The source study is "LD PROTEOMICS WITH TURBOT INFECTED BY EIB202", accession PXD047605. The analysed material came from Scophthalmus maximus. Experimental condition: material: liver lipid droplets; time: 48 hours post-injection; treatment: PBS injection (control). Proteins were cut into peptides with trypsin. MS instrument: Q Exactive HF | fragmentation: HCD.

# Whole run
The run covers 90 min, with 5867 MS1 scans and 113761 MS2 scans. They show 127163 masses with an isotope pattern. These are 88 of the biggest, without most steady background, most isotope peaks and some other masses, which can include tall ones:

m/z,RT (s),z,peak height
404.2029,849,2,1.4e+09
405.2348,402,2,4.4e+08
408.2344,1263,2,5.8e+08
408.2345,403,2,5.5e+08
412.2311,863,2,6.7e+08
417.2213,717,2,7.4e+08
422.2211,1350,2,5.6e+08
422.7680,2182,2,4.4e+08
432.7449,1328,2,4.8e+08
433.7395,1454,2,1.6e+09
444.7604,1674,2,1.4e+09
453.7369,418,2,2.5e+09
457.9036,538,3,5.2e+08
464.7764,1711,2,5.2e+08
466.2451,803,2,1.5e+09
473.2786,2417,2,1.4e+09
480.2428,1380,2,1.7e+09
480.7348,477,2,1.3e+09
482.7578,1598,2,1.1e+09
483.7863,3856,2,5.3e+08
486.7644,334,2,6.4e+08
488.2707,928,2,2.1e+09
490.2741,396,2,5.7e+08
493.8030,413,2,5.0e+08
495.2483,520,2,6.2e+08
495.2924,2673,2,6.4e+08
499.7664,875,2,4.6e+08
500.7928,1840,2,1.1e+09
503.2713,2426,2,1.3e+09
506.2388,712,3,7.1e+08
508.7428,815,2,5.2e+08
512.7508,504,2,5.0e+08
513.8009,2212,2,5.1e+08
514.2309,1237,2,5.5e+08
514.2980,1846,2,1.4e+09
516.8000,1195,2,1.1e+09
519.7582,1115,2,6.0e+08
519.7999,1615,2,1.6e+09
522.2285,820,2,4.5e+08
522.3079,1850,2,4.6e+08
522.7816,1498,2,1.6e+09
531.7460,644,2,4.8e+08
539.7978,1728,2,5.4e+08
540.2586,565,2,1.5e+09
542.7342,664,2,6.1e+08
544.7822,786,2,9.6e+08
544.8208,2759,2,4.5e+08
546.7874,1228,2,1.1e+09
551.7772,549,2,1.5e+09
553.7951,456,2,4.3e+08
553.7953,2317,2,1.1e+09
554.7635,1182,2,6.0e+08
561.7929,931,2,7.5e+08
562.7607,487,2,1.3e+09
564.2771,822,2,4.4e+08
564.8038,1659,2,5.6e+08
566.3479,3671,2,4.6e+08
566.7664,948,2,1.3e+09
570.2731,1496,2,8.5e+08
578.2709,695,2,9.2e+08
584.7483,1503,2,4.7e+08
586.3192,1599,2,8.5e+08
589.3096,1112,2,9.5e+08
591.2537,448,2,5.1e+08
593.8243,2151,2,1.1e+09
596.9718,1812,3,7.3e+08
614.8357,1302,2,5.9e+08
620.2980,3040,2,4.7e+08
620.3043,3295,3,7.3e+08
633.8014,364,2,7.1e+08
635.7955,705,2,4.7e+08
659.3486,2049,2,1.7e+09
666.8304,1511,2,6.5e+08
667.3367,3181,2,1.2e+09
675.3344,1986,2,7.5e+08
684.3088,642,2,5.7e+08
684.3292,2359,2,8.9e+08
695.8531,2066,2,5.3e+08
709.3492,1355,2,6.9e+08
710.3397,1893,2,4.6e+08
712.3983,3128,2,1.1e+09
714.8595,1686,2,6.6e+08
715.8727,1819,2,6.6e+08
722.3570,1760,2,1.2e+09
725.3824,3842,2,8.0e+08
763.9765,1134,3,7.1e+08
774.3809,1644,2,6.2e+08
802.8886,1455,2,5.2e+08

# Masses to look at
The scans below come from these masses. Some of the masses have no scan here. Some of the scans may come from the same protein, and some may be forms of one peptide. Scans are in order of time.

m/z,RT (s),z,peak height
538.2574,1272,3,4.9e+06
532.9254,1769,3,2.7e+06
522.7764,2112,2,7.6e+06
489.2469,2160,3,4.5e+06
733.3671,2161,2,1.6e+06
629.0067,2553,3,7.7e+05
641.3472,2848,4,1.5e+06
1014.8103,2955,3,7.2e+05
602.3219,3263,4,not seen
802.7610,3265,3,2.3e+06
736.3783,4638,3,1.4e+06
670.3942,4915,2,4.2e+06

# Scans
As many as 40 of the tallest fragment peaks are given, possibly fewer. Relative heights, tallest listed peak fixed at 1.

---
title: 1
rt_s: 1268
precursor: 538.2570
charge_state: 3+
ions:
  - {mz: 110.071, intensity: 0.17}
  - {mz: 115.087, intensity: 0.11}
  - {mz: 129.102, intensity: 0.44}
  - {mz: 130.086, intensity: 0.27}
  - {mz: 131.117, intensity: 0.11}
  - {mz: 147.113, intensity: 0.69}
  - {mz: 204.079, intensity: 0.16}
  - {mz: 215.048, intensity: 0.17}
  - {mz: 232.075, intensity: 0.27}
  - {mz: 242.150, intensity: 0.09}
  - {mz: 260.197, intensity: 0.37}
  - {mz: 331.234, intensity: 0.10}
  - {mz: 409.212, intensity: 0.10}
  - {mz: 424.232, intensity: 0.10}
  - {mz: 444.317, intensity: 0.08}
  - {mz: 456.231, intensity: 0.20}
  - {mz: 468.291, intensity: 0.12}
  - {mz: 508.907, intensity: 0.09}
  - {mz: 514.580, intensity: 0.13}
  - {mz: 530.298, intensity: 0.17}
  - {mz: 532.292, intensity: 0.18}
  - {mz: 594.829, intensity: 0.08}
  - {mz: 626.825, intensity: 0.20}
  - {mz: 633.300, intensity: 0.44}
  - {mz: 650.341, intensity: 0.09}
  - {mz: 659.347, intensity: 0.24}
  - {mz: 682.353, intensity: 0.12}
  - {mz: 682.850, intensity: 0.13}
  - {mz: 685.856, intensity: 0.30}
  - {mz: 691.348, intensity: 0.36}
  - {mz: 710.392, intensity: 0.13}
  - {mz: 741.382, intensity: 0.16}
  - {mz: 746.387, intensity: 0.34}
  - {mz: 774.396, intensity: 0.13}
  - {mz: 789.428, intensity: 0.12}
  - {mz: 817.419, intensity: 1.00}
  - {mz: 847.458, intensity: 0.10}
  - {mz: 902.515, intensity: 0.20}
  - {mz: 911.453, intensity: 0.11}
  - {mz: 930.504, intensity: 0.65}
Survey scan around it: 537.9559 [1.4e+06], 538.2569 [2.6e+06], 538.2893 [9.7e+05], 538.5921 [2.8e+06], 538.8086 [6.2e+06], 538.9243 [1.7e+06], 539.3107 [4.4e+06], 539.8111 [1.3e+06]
Interpretation: AC(+57.02)EDLLHNQPLM(+15.99)R - 90%
Source protein: UDP-glucuronosyltransferase (SMAX5B_006736, A0A2U9CAT2)
Fragment ions: 110.071 immonium H | 204.079 a2 | 232.075 b2 | 424.232 y7-CH4SO++ | 456.231 y7++ | 468.291 y4-CH4SO | 514.580 y12+++ | 532.292 y4 | 594.829 y10-CH4SO++ | 626.825 y10++ | 659.347 y11-CH4SO++ | 691.348 y11++ | 710.392 y6-CH4SO | 774.396 y6 | 847.458 y7-CH4SO | 911.453 y7
Probably co-isolated: RFAEEIALK (2+), giving 147.113 y1 | 260.197 y2 | 331.234 y3 | 444.317 y4 | 633.300 b5 | 746.387 b6 | 817.419 b7 | 930.504 b8

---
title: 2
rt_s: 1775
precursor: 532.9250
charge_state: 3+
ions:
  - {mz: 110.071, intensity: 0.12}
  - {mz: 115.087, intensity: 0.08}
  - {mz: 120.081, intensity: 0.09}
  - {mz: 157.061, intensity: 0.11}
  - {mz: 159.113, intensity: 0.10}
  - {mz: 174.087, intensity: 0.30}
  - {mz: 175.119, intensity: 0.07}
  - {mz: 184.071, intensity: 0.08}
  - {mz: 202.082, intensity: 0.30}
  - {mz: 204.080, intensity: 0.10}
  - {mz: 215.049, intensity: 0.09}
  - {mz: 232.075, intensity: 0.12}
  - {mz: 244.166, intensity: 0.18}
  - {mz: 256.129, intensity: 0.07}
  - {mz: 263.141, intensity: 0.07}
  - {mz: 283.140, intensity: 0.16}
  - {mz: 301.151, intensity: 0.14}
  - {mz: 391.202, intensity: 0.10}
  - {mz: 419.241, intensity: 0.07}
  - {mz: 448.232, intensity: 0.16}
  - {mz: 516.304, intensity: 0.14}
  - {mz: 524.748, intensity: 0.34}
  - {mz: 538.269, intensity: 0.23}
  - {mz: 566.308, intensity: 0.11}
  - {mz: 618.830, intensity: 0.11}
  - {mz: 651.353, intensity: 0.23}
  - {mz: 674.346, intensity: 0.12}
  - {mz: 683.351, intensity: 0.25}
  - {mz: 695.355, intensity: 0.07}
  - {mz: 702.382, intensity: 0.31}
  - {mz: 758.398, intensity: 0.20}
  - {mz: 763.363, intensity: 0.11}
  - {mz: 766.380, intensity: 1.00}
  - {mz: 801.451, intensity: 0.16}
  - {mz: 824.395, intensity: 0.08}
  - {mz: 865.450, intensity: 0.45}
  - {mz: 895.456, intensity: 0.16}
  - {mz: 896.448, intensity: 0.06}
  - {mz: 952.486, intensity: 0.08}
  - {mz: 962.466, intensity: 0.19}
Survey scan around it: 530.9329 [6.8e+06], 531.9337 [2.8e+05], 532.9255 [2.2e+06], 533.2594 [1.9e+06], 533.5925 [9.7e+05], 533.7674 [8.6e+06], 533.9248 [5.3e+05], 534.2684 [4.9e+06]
Compared with scan 1, this peptide measures about 16.00 Da lighter. Recurring here: scan 1's b2. Moved by the same mass, divided by the ion's charge: scan 1's y6 to 758.398, y7 to 895.456, y7++ to 448.232, y10++ to 618.830, y11++ to 683.351.
Interpretation: AC(+57.02)EDLLHNQPLMR - 99%
Source protein: UDP-glucuronosyltransferase (SMAX5B_006736, A0A2U9CAT2)
Fragment ions: 110.071 immonium H | 175.119 y1 | 204.080 a2 | 232.075 b2 | 419.241 y3 | 448.232 y7++ | 618.830 y10++ | 674.346 y11-H2O++ | 683.351 y11++ | 758.398 y6 | 763.363 y12++ | 895.456 y7
Probably co-isolated: NSVDLFM(+15.99)PK (2+), giving 202.082 b2 | 244.166 y2 | 301.151 b3 | 391.202 y3 | 538.269 y4 | 651.353 y5 | 766.380 y6 | 865.450 y7 | 952.486 y8

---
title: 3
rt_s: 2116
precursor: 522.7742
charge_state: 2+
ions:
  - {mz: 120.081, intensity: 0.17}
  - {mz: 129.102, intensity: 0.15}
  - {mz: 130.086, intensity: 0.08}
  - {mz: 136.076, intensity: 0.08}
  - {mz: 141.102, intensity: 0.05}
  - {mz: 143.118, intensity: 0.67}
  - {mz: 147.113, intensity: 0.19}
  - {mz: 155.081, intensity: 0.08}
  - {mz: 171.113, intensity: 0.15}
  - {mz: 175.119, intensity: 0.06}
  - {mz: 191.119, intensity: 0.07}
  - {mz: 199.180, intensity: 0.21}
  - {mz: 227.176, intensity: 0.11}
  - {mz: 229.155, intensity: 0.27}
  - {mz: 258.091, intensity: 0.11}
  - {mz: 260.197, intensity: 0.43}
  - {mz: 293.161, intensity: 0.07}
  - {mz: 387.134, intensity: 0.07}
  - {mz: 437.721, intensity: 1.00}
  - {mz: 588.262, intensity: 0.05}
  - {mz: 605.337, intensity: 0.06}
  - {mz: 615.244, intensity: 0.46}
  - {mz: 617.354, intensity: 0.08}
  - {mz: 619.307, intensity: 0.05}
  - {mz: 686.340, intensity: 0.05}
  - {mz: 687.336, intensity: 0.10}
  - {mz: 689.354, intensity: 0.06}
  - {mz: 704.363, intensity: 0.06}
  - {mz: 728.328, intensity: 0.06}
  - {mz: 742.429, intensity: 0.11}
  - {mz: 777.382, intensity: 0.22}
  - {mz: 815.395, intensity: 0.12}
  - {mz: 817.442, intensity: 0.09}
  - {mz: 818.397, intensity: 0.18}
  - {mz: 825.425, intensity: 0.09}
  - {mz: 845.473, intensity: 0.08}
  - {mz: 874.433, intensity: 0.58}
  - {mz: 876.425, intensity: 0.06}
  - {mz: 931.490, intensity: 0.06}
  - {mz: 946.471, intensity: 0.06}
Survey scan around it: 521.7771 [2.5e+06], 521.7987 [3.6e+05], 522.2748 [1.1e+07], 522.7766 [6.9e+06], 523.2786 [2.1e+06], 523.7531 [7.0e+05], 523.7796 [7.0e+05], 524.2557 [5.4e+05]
Interpretation: GLPC(+57.02)ELDLK - 99%
Source protein: UDP-glucuronosyltransferase (SMAX5B_006736, A0A2U9CAT2)
Fragment ions: 129.102 y1-H2O | 130.086 y1-NH3 | 143.118 a2 | 147.113 y1 | 171.113 b2 | 258.091 int PC(+57.02) | 260.197 y2 | 387.134 int PC(+57.02)E | 437.721 y7++ | 615.244 int PC(+57.02)ELD | 617.354 y5 | 728.328 int PC(+57.02)ELDL | 777.382 y6 | 874.433 y7

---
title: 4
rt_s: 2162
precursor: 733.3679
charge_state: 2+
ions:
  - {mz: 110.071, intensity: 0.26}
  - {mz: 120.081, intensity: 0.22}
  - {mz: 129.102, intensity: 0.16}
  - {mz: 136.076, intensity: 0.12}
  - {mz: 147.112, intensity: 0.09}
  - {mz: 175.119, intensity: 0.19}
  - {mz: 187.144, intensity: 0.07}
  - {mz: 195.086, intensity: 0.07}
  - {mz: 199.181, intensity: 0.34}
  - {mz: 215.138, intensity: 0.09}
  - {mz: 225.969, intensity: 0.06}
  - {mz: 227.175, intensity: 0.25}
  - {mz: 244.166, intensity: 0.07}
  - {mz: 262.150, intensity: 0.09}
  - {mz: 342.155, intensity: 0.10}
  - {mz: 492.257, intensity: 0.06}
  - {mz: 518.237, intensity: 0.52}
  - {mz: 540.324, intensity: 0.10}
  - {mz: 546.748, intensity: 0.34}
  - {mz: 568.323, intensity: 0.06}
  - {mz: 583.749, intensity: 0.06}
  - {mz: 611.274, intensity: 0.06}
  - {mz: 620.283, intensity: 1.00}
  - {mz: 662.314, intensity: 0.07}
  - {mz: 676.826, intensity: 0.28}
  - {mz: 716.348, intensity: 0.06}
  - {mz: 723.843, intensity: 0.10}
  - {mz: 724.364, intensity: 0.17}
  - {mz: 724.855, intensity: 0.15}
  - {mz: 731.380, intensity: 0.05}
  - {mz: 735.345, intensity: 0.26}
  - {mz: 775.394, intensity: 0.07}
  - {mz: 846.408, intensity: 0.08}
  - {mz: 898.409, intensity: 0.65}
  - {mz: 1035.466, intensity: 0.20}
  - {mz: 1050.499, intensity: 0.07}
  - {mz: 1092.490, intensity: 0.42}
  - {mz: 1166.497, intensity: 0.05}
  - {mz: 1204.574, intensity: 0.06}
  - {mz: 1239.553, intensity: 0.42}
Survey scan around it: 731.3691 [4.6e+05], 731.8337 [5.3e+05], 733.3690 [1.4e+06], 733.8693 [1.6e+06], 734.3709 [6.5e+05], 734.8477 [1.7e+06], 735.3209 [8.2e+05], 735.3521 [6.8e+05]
Interpretation: LLFGHYDQMVSR - 99%
Source protein: UDP-glucuronosyltransferase (SMAX5B_006736, A0A2U9CAT2)
Fragment ions: 110.071 immonium H | 120.081 immonium F | 136.076 immonium Y | 175.119 y1 | 195.086 int GH | 199.181 a2 | 227.175 b2 | 262.150 y2 | 342.155 int FGH | 492.257 y4 | 518.237 y8++ | 546.748 y9++ | 568.323 b5 | 611.274 y10-H2O++ | 620.283 y10++ | 676.826 y11++ | 724.364 p-H2O++ | 724.855 p-NH3++ | 731.380 b6 | 735.345 y6 | 846.408 b7 | 898.409 y7 | 1035.466 y8 | 1092.490 y9 | 1204.574 b10 | 1239.553 y10

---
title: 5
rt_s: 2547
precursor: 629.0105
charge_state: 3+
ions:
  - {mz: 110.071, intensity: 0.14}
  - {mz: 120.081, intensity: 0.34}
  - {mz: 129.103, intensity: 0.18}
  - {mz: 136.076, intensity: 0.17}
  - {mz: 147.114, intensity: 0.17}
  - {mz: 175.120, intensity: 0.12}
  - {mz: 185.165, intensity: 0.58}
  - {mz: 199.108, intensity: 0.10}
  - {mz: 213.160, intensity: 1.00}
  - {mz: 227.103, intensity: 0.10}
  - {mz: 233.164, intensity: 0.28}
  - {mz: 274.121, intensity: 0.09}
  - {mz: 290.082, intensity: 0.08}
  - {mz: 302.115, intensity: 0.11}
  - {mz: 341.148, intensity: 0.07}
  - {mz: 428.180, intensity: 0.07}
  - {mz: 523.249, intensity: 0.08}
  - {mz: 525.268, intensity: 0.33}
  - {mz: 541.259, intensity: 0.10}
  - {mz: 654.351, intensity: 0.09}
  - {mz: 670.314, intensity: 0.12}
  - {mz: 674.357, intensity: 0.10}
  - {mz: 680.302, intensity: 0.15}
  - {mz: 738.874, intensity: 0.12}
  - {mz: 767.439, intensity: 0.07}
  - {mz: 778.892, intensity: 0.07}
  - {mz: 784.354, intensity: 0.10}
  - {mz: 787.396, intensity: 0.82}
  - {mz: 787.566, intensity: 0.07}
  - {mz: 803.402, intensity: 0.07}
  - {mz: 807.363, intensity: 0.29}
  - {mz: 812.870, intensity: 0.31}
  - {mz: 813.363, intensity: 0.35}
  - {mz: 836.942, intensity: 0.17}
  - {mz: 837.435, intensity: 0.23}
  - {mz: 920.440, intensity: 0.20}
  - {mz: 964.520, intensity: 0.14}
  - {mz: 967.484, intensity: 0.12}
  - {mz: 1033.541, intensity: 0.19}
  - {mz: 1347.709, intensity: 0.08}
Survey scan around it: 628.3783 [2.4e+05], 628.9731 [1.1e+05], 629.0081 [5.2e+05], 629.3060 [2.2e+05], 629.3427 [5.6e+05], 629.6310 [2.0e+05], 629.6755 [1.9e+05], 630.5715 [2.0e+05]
Interpretation: VLVPENSLLIHDSASYK - 99%
Source protein: UDP-glucuronosyltransferase (SMAX5B_006736, A0A2U9CAT2)
Fragment ions: 110.071 immonium H | 129.103 y1-H2O | 136.076 immonium Y | 147.114 y1 | 185.165 a2 | 199.108 y3++ | 213.160 b2 | 227.103 int PE | 341.148 int PEN | 428.180 int PENS | 525.268 y14+++ | 654.351 int PENSLL | 670.314 y6 | 674.357 y12++ | 738.874 y13++ | 778.892 y14-NH3++ | 787.396 y14++ | 807.363 y7 | 836.942 y15++ | 920.440 y8 | 1033.541 y9 | 1347.709 y12

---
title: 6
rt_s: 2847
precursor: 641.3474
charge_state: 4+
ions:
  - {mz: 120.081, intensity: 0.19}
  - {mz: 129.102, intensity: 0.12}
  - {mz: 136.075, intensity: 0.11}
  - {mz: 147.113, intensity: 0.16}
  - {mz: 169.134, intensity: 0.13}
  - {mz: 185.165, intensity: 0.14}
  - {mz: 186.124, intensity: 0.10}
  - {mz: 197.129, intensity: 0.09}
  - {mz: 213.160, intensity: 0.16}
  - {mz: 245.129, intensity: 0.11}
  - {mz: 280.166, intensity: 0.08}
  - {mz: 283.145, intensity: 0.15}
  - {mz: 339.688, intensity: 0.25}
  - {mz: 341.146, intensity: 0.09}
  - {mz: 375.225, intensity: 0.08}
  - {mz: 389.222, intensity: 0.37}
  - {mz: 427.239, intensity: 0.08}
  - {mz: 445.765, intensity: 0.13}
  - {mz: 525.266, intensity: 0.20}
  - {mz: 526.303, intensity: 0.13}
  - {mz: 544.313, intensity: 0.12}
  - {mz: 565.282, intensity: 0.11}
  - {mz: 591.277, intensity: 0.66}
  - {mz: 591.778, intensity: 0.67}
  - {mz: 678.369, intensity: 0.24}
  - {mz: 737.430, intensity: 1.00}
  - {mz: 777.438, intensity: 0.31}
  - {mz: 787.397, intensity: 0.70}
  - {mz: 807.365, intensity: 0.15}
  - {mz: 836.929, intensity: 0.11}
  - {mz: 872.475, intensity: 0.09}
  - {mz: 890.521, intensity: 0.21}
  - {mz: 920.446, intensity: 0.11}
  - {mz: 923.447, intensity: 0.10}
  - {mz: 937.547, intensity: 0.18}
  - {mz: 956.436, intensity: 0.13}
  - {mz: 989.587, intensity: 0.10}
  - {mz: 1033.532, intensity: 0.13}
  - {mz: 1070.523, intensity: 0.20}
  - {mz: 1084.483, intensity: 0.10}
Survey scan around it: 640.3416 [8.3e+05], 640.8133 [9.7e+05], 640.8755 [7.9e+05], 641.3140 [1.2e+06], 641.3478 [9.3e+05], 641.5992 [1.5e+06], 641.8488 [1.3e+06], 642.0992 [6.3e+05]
Relative to scan 5, this peptide measures about 677.35 Da heavier. Recurring here: that scan's y1, y7, y8, y9, y14++, y14+++ and y15++. Shifted by that mass: scan 5's b2 to 890.521 (b8 here).
Interpretation: RGHDVLVLVPENSLLIHDSASYK - 90%
Source protein: UDP-glucuronosyltransferase (SMAX5B_006736, A0A2U9CAT2)
Fragment ions: 129.102 y1-H2O | 136.075 immonium Y | 147.113 y1 | 169.134 int VP-CO | 185.165 int VL-CO | 197.129 int VP | 213.160 int VL | 283.145 b5++ | 339.688 b6++ | 341.146 int PEN | 389.222 b7++ | 445.765 b8++ | 525.266 y14+++ | 565.282 b5 | 678.369 b6 | 777.438 b7 | 787.397 y14++ | 807.365 y7 | 836.929 y15++ | 890.521 b8 | 920.446 y8 | 989.587 b9 | 1033.532 y9

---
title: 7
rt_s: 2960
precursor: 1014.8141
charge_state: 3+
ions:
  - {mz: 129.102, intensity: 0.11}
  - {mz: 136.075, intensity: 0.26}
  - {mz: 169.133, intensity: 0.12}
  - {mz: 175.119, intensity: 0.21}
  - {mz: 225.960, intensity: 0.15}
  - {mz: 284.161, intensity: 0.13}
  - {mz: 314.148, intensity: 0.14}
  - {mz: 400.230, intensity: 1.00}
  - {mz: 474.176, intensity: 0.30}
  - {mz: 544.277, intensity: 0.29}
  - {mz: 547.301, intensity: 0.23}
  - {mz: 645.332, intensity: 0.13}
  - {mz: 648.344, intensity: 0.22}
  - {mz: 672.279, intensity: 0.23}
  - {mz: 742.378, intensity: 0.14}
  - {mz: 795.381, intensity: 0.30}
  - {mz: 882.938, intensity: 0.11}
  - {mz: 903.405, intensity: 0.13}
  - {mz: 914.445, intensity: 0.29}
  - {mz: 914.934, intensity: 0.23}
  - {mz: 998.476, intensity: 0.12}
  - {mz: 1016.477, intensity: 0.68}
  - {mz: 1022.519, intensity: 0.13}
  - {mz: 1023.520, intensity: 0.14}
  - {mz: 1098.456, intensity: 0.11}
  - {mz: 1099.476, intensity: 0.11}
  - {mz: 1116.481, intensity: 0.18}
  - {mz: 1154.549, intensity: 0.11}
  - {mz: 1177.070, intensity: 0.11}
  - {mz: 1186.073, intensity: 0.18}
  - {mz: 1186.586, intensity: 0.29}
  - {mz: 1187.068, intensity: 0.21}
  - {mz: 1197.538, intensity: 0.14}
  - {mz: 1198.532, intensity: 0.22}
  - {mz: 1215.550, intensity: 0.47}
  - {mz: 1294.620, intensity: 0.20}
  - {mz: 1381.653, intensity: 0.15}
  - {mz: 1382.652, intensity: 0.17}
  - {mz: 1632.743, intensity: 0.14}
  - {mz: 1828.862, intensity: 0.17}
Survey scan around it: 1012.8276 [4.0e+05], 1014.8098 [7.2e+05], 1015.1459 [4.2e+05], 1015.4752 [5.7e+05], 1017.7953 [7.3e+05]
Interpretation: ANQC(+57.02)PTPPSYVPVSYSGNTNIM(+15.99)TFPQR - 90%
Source protein: UDP-glucuronosyltransferase (SMAX5B_006736, A0A2U9CAT2)
Fragment ions: 136.075 immonium Y | 175.119 y1 | 284.161 int PVS | 314.148 b3 | 400.230 y3 | 474.176 b4 | 544.277 int PPSYV | 547.301 y4 | 648.344 y5 | 672.279 b6 | 795.381 y6 | 914.445 y16++ | 1022.519 y8 | 1023.520 y8 isotope | 1098.456 b10-H2O | 1116.481 b10 | 1177.070 y21-H2O++ | 1186.073 y21++ | 1197.538 b11-H2O | 1198.532 b11-NH3 | 1215.550 b11 | 1294.620 y11 | 1381.653 y12 | 1382.652 y12 isotope

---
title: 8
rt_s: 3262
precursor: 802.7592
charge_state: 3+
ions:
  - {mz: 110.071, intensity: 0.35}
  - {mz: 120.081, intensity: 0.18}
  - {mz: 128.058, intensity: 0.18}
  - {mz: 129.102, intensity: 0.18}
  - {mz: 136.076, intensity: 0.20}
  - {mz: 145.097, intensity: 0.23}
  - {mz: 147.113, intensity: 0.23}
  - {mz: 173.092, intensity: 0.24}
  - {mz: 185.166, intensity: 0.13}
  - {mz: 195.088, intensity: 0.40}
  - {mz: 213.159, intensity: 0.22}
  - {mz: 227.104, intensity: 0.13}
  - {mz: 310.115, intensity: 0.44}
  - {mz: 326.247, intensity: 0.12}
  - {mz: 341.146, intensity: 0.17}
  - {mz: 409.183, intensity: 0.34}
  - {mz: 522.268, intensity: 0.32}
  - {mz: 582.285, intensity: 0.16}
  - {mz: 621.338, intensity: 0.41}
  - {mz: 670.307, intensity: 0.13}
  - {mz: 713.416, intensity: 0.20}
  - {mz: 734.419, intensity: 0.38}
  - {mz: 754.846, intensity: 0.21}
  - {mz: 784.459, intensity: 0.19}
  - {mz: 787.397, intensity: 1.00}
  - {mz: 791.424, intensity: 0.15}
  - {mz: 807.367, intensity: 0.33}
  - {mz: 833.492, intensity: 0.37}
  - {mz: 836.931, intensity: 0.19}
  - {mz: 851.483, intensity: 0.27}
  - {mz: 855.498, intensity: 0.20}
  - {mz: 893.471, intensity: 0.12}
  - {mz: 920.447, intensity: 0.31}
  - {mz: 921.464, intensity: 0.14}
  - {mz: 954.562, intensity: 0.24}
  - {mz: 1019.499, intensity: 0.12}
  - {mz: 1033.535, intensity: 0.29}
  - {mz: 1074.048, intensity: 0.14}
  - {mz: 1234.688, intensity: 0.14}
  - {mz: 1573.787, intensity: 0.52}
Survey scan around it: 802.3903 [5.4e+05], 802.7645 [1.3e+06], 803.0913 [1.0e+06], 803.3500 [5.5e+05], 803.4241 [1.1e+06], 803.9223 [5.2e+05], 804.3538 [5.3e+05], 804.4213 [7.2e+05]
Compared with scan 6, this peptide measures about 156.10 Da lighter. Shared peaks include scan 6's y1, y7, y8, y9, y14++ and y15++. Shifted by that mass: scan 6's b5 to 409.183 (b4 here), b6 to 522.268 (b5 here), b7 to 621.338 (b6 here), b8 to 734.419 (b7 here), b9 to 833.492 (b8 here).
Interpretation: GHDVLVLVPENSLLIHDSASYK - 99%
Source protein: UDP-glucuronosyltransferase (SMAX5B_006736, A0A2U9CAT2)
Fragment ions: 110.071 immonium H | 129.102 y1-H2O | 136.076 immonium Y | 147.113 y1 | 185.166 int VL-CO | 195.088 b2 | 213.159 int VL | 227.104 int PE | 310.115 b3 | 341.146 int PEN | 409.183 b4 | 522.268 b5 | 621.338 b6 | 670.307 y6 | 734.419 b7 | 787.397 y14++ | 807.367 y7 | 833.492 b8 | 836.931 y15++ | 893.471 y16++ | 920.447 y8 | 1033.535 y9 | 1573.787 y14

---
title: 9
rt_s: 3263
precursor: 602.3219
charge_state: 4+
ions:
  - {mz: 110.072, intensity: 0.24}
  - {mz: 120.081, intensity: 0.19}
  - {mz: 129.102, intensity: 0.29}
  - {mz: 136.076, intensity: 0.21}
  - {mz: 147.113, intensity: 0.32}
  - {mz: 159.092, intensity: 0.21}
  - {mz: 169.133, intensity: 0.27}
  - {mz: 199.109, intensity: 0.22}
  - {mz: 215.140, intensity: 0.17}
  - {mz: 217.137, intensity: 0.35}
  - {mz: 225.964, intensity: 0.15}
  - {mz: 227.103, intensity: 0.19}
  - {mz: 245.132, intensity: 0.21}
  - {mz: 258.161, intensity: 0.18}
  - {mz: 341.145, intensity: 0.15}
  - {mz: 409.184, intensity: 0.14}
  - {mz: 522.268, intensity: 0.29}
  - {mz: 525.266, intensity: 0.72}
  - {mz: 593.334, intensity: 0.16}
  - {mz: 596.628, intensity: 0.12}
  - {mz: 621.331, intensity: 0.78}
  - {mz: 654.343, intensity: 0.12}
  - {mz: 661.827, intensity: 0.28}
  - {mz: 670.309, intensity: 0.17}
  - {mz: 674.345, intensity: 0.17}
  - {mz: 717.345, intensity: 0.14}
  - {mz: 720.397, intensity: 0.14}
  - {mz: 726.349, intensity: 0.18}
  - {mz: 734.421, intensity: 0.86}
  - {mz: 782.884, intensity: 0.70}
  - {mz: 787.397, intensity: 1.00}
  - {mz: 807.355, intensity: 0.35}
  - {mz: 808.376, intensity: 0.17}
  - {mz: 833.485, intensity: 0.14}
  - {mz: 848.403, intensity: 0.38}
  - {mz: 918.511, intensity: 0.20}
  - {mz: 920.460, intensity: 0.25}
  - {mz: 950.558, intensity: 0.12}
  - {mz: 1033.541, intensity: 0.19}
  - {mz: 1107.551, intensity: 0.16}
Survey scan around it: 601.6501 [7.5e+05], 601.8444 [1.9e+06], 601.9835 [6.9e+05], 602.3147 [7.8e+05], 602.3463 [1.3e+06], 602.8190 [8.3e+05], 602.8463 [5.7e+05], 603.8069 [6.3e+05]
The same neutral mass as scan 8, in a different charge state and at about the same time. The peaks in common include scan 8's b7, b8, y1, y6, y7, y8, y9 and y14++.
Interpretation: GHDVLVLVPENSLLIHDSASYK - 99%
Source protein: UDP-glucuronosyltransferase (SMAX5B_006736, A0A2U9CAT2)
Fragment ions: 110.072 immonium H | 129.102 y1-H2O | 136.076 immonium Y | 147.113 y1 | 199.109 y3++ | 227.103 int PE | 341.145 int PEN | 409.184 b4 | 522.268 b5 | 525.266 y14+++ | 621.331 b6 | 654.343 int PENSLL | 670.309 y6 | 674.345 y12++ | 734.421 b7 | 787.397 y14++ | 807.355 y7 | 833.485 b8 | 920.460 y8 | 1033.541 y9

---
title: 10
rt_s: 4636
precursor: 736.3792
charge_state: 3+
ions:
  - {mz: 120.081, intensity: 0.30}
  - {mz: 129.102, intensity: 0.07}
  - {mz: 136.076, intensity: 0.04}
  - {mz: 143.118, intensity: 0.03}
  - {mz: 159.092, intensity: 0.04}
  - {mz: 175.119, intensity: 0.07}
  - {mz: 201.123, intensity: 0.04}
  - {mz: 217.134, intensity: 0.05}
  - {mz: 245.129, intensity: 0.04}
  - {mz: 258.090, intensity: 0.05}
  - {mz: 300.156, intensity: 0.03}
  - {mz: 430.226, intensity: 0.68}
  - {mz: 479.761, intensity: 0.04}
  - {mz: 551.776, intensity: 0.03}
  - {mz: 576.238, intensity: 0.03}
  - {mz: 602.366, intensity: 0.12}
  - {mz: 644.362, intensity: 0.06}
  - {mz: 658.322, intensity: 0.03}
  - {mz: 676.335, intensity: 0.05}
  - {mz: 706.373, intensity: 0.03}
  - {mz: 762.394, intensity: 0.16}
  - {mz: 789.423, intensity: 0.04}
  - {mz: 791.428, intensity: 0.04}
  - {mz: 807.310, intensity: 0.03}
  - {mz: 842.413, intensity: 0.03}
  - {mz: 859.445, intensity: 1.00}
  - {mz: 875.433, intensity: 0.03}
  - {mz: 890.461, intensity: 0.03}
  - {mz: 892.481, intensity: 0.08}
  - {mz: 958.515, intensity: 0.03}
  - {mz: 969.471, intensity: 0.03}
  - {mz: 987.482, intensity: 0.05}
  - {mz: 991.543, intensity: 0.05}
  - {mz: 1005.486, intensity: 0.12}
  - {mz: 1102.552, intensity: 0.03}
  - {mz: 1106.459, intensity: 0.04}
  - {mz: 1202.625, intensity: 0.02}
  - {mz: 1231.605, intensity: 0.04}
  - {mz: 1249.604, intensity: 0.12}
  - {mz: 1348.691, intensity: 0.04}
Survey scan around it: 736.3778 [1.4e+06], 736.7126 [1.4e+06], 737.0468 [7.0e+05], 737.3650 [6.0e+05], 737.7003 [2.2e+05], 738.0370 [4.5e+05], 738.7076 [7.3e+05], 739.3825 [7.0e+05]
Interpretation: GVGFDTVLTDPFVPC(+57.02)GSIVAR - 99%
Source protein: UDP-glucuronosyltransferase (SMAX5B_006736, A0A2U9CAT2)
Fragment ions: 120.081 immonium F | 129.102 a2 | 175.119 y1 | 201.123 int TV | 217.134 int PF-CO | 245.129 int PF | 258.090 int PC(+57.02) | 430.226 y8++ | 479.761 y9++ | 602.366 y6 | 658.322 b7-H2O | 676.335 b7 | 762.394 y7 | 789.423 b8 | 842.413 y8-NH3 | 859.445 y8 | 890.461 b9 | 958.515 y9 | 987.482 b10-H2O | 1005.486 b10 | 1102.552 b11 | 1202.625 y11 | 1231.605 b12-H2O | 1249.604 b12 | 1348.691 b13
Probably co-isolated: M(+15.99)ASAGAAAC(+57.02)IADIVTFPLDTAK (3+), giving 644.362 y6 | 791.428 y7 | 807.310 b9 | 892.481 y8 | 991.543 y9 | 1106.459 b12

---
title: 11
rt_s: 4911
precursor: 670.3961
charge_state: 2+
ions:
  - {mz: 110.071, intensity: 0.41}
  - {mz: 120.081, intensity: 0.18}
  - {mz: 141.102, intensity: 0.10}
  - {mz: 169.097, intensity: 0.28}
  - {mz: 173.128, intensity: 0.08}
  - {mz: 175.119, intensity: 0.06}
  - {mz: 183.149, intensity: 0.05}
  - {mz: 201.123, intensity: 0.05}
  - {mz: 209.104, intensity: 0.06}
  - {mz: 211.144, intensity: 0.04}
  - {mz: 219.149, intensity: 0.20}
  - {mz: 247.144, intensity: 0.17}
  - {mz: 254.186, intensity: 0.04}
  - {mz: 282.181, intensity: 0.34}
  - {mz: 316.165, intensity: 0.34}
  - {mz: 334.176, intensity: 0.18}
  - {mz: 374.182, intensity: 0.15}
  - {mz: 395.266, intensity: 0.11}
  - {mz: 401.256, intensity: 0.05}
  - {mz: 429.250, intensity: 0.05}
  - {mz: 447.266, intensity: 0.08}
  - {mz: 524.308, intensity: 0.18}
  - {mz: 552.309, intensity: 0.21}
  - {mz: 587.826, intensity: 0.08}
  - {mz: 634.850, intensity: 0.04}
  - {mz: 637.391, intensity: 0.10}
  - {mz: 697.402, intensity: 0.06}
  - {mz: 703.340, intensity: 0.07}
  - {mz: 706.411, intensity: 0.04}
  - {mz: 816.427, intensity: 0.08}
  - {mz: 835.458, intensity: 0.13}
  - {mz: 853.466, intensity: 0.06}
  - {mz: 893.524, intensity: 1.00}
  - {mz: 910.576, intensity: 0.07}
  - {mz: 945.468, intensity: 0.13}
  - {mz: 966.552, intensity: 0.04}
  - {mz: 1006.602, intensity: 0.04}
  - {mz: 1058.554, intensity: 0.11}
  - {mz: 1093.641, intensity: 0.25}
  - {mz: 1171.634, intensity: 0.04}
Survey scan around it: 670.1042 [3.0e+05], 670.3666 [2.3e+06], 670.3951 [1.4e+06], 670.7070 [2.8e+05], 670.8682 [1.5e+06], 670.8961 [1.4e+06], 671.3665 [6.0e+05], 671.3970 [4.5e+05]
Interpretation: VFSIPVVYFLR - 99%
Source protein: UDP-glucuronosyltransferase (SMAX5B_006736, A0A2U9CAT2)
Fragment ions: 120.081 immonium F | 173.128 int SI-CO | 175.119 y1 | 183.149 int IP-CO | 201.123 int SI | 211.144 int IP | 219.149 a2 | 247.144 b2 | 316.165 b3-H2O | 334.176 b3 | 429.250 b4-H2O | 697.402 y5 | 893.524 y7 | 1006.602 y8 | 1093.641 y9

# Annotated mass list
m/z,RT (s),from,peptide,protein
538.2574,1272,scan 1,AC(+57.02)EDLLHNQPLM(+15.99)R,UDP-glucuronosyltransferase (A0A2U9CAT2)
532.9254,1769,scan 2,AC(+57.02)EDLLHNQPLMR,UDP-glucuronosyltransferase (A0A2U9CAT2)
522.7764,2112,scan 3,GLPC(+57.02)ELDLK,UDP-glucuronosyltransferase (A0A2U9CAT2)
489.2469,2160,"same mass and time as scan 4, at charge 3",LLFGHYDQMVSR,UDP-glucuronosyltransferase (A0A2U9CAT2)
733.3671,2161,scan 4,LLFGHYDQMVSR,UDP-glucuronosyltransferase (A0A2U9CAT2)
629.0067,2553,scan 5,VLVPENSLLIHDSASYK,UDP-glucuronosyltransferase (A0A2U9CAT2)
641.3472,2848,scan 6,RGHDVLVLVPENSLLIHDSASYK,UDP-glucuronosyltransferase (A0A2U9CAT2)
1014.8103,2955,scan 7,ANQC(+57.02)PTPPSYVPVSYSGNTNIM(+15.99)TFPQR,UDP-glucuronosyltransferase (A0A2U9CAT2)
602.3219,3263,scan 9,GHDVLVLVPENSLLIHDSASYK,UDP-glucuronosyltransferase (A0A2U9CAT2)
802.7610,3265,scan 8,GHDVLVLVPENSLLIHDSASYK,UDP-glucuronosyltransferase (A0A2U9CAT2)
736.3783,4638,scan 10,GVGFDTVLTDPFVPC(+57.02)GSIVAR,UDP-glucuronosyltransferase (A0A2U9CAT2)
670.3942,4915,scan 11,VFSIPVVYFLR,UDP-glucuronosyltransferase (A0A2U9CAT2)

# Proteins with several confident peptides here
- Scans 1, 2, 3, 4, 5, 6, 7, 8, 9, 10 and 11: 9 peptides of UDP-glucuronosyltransferase (SMAX5B_006736, A0A2U9CAT2). These scans cover residues 52-74, 125-137, 141-208 and 224-235 of its 527 residues.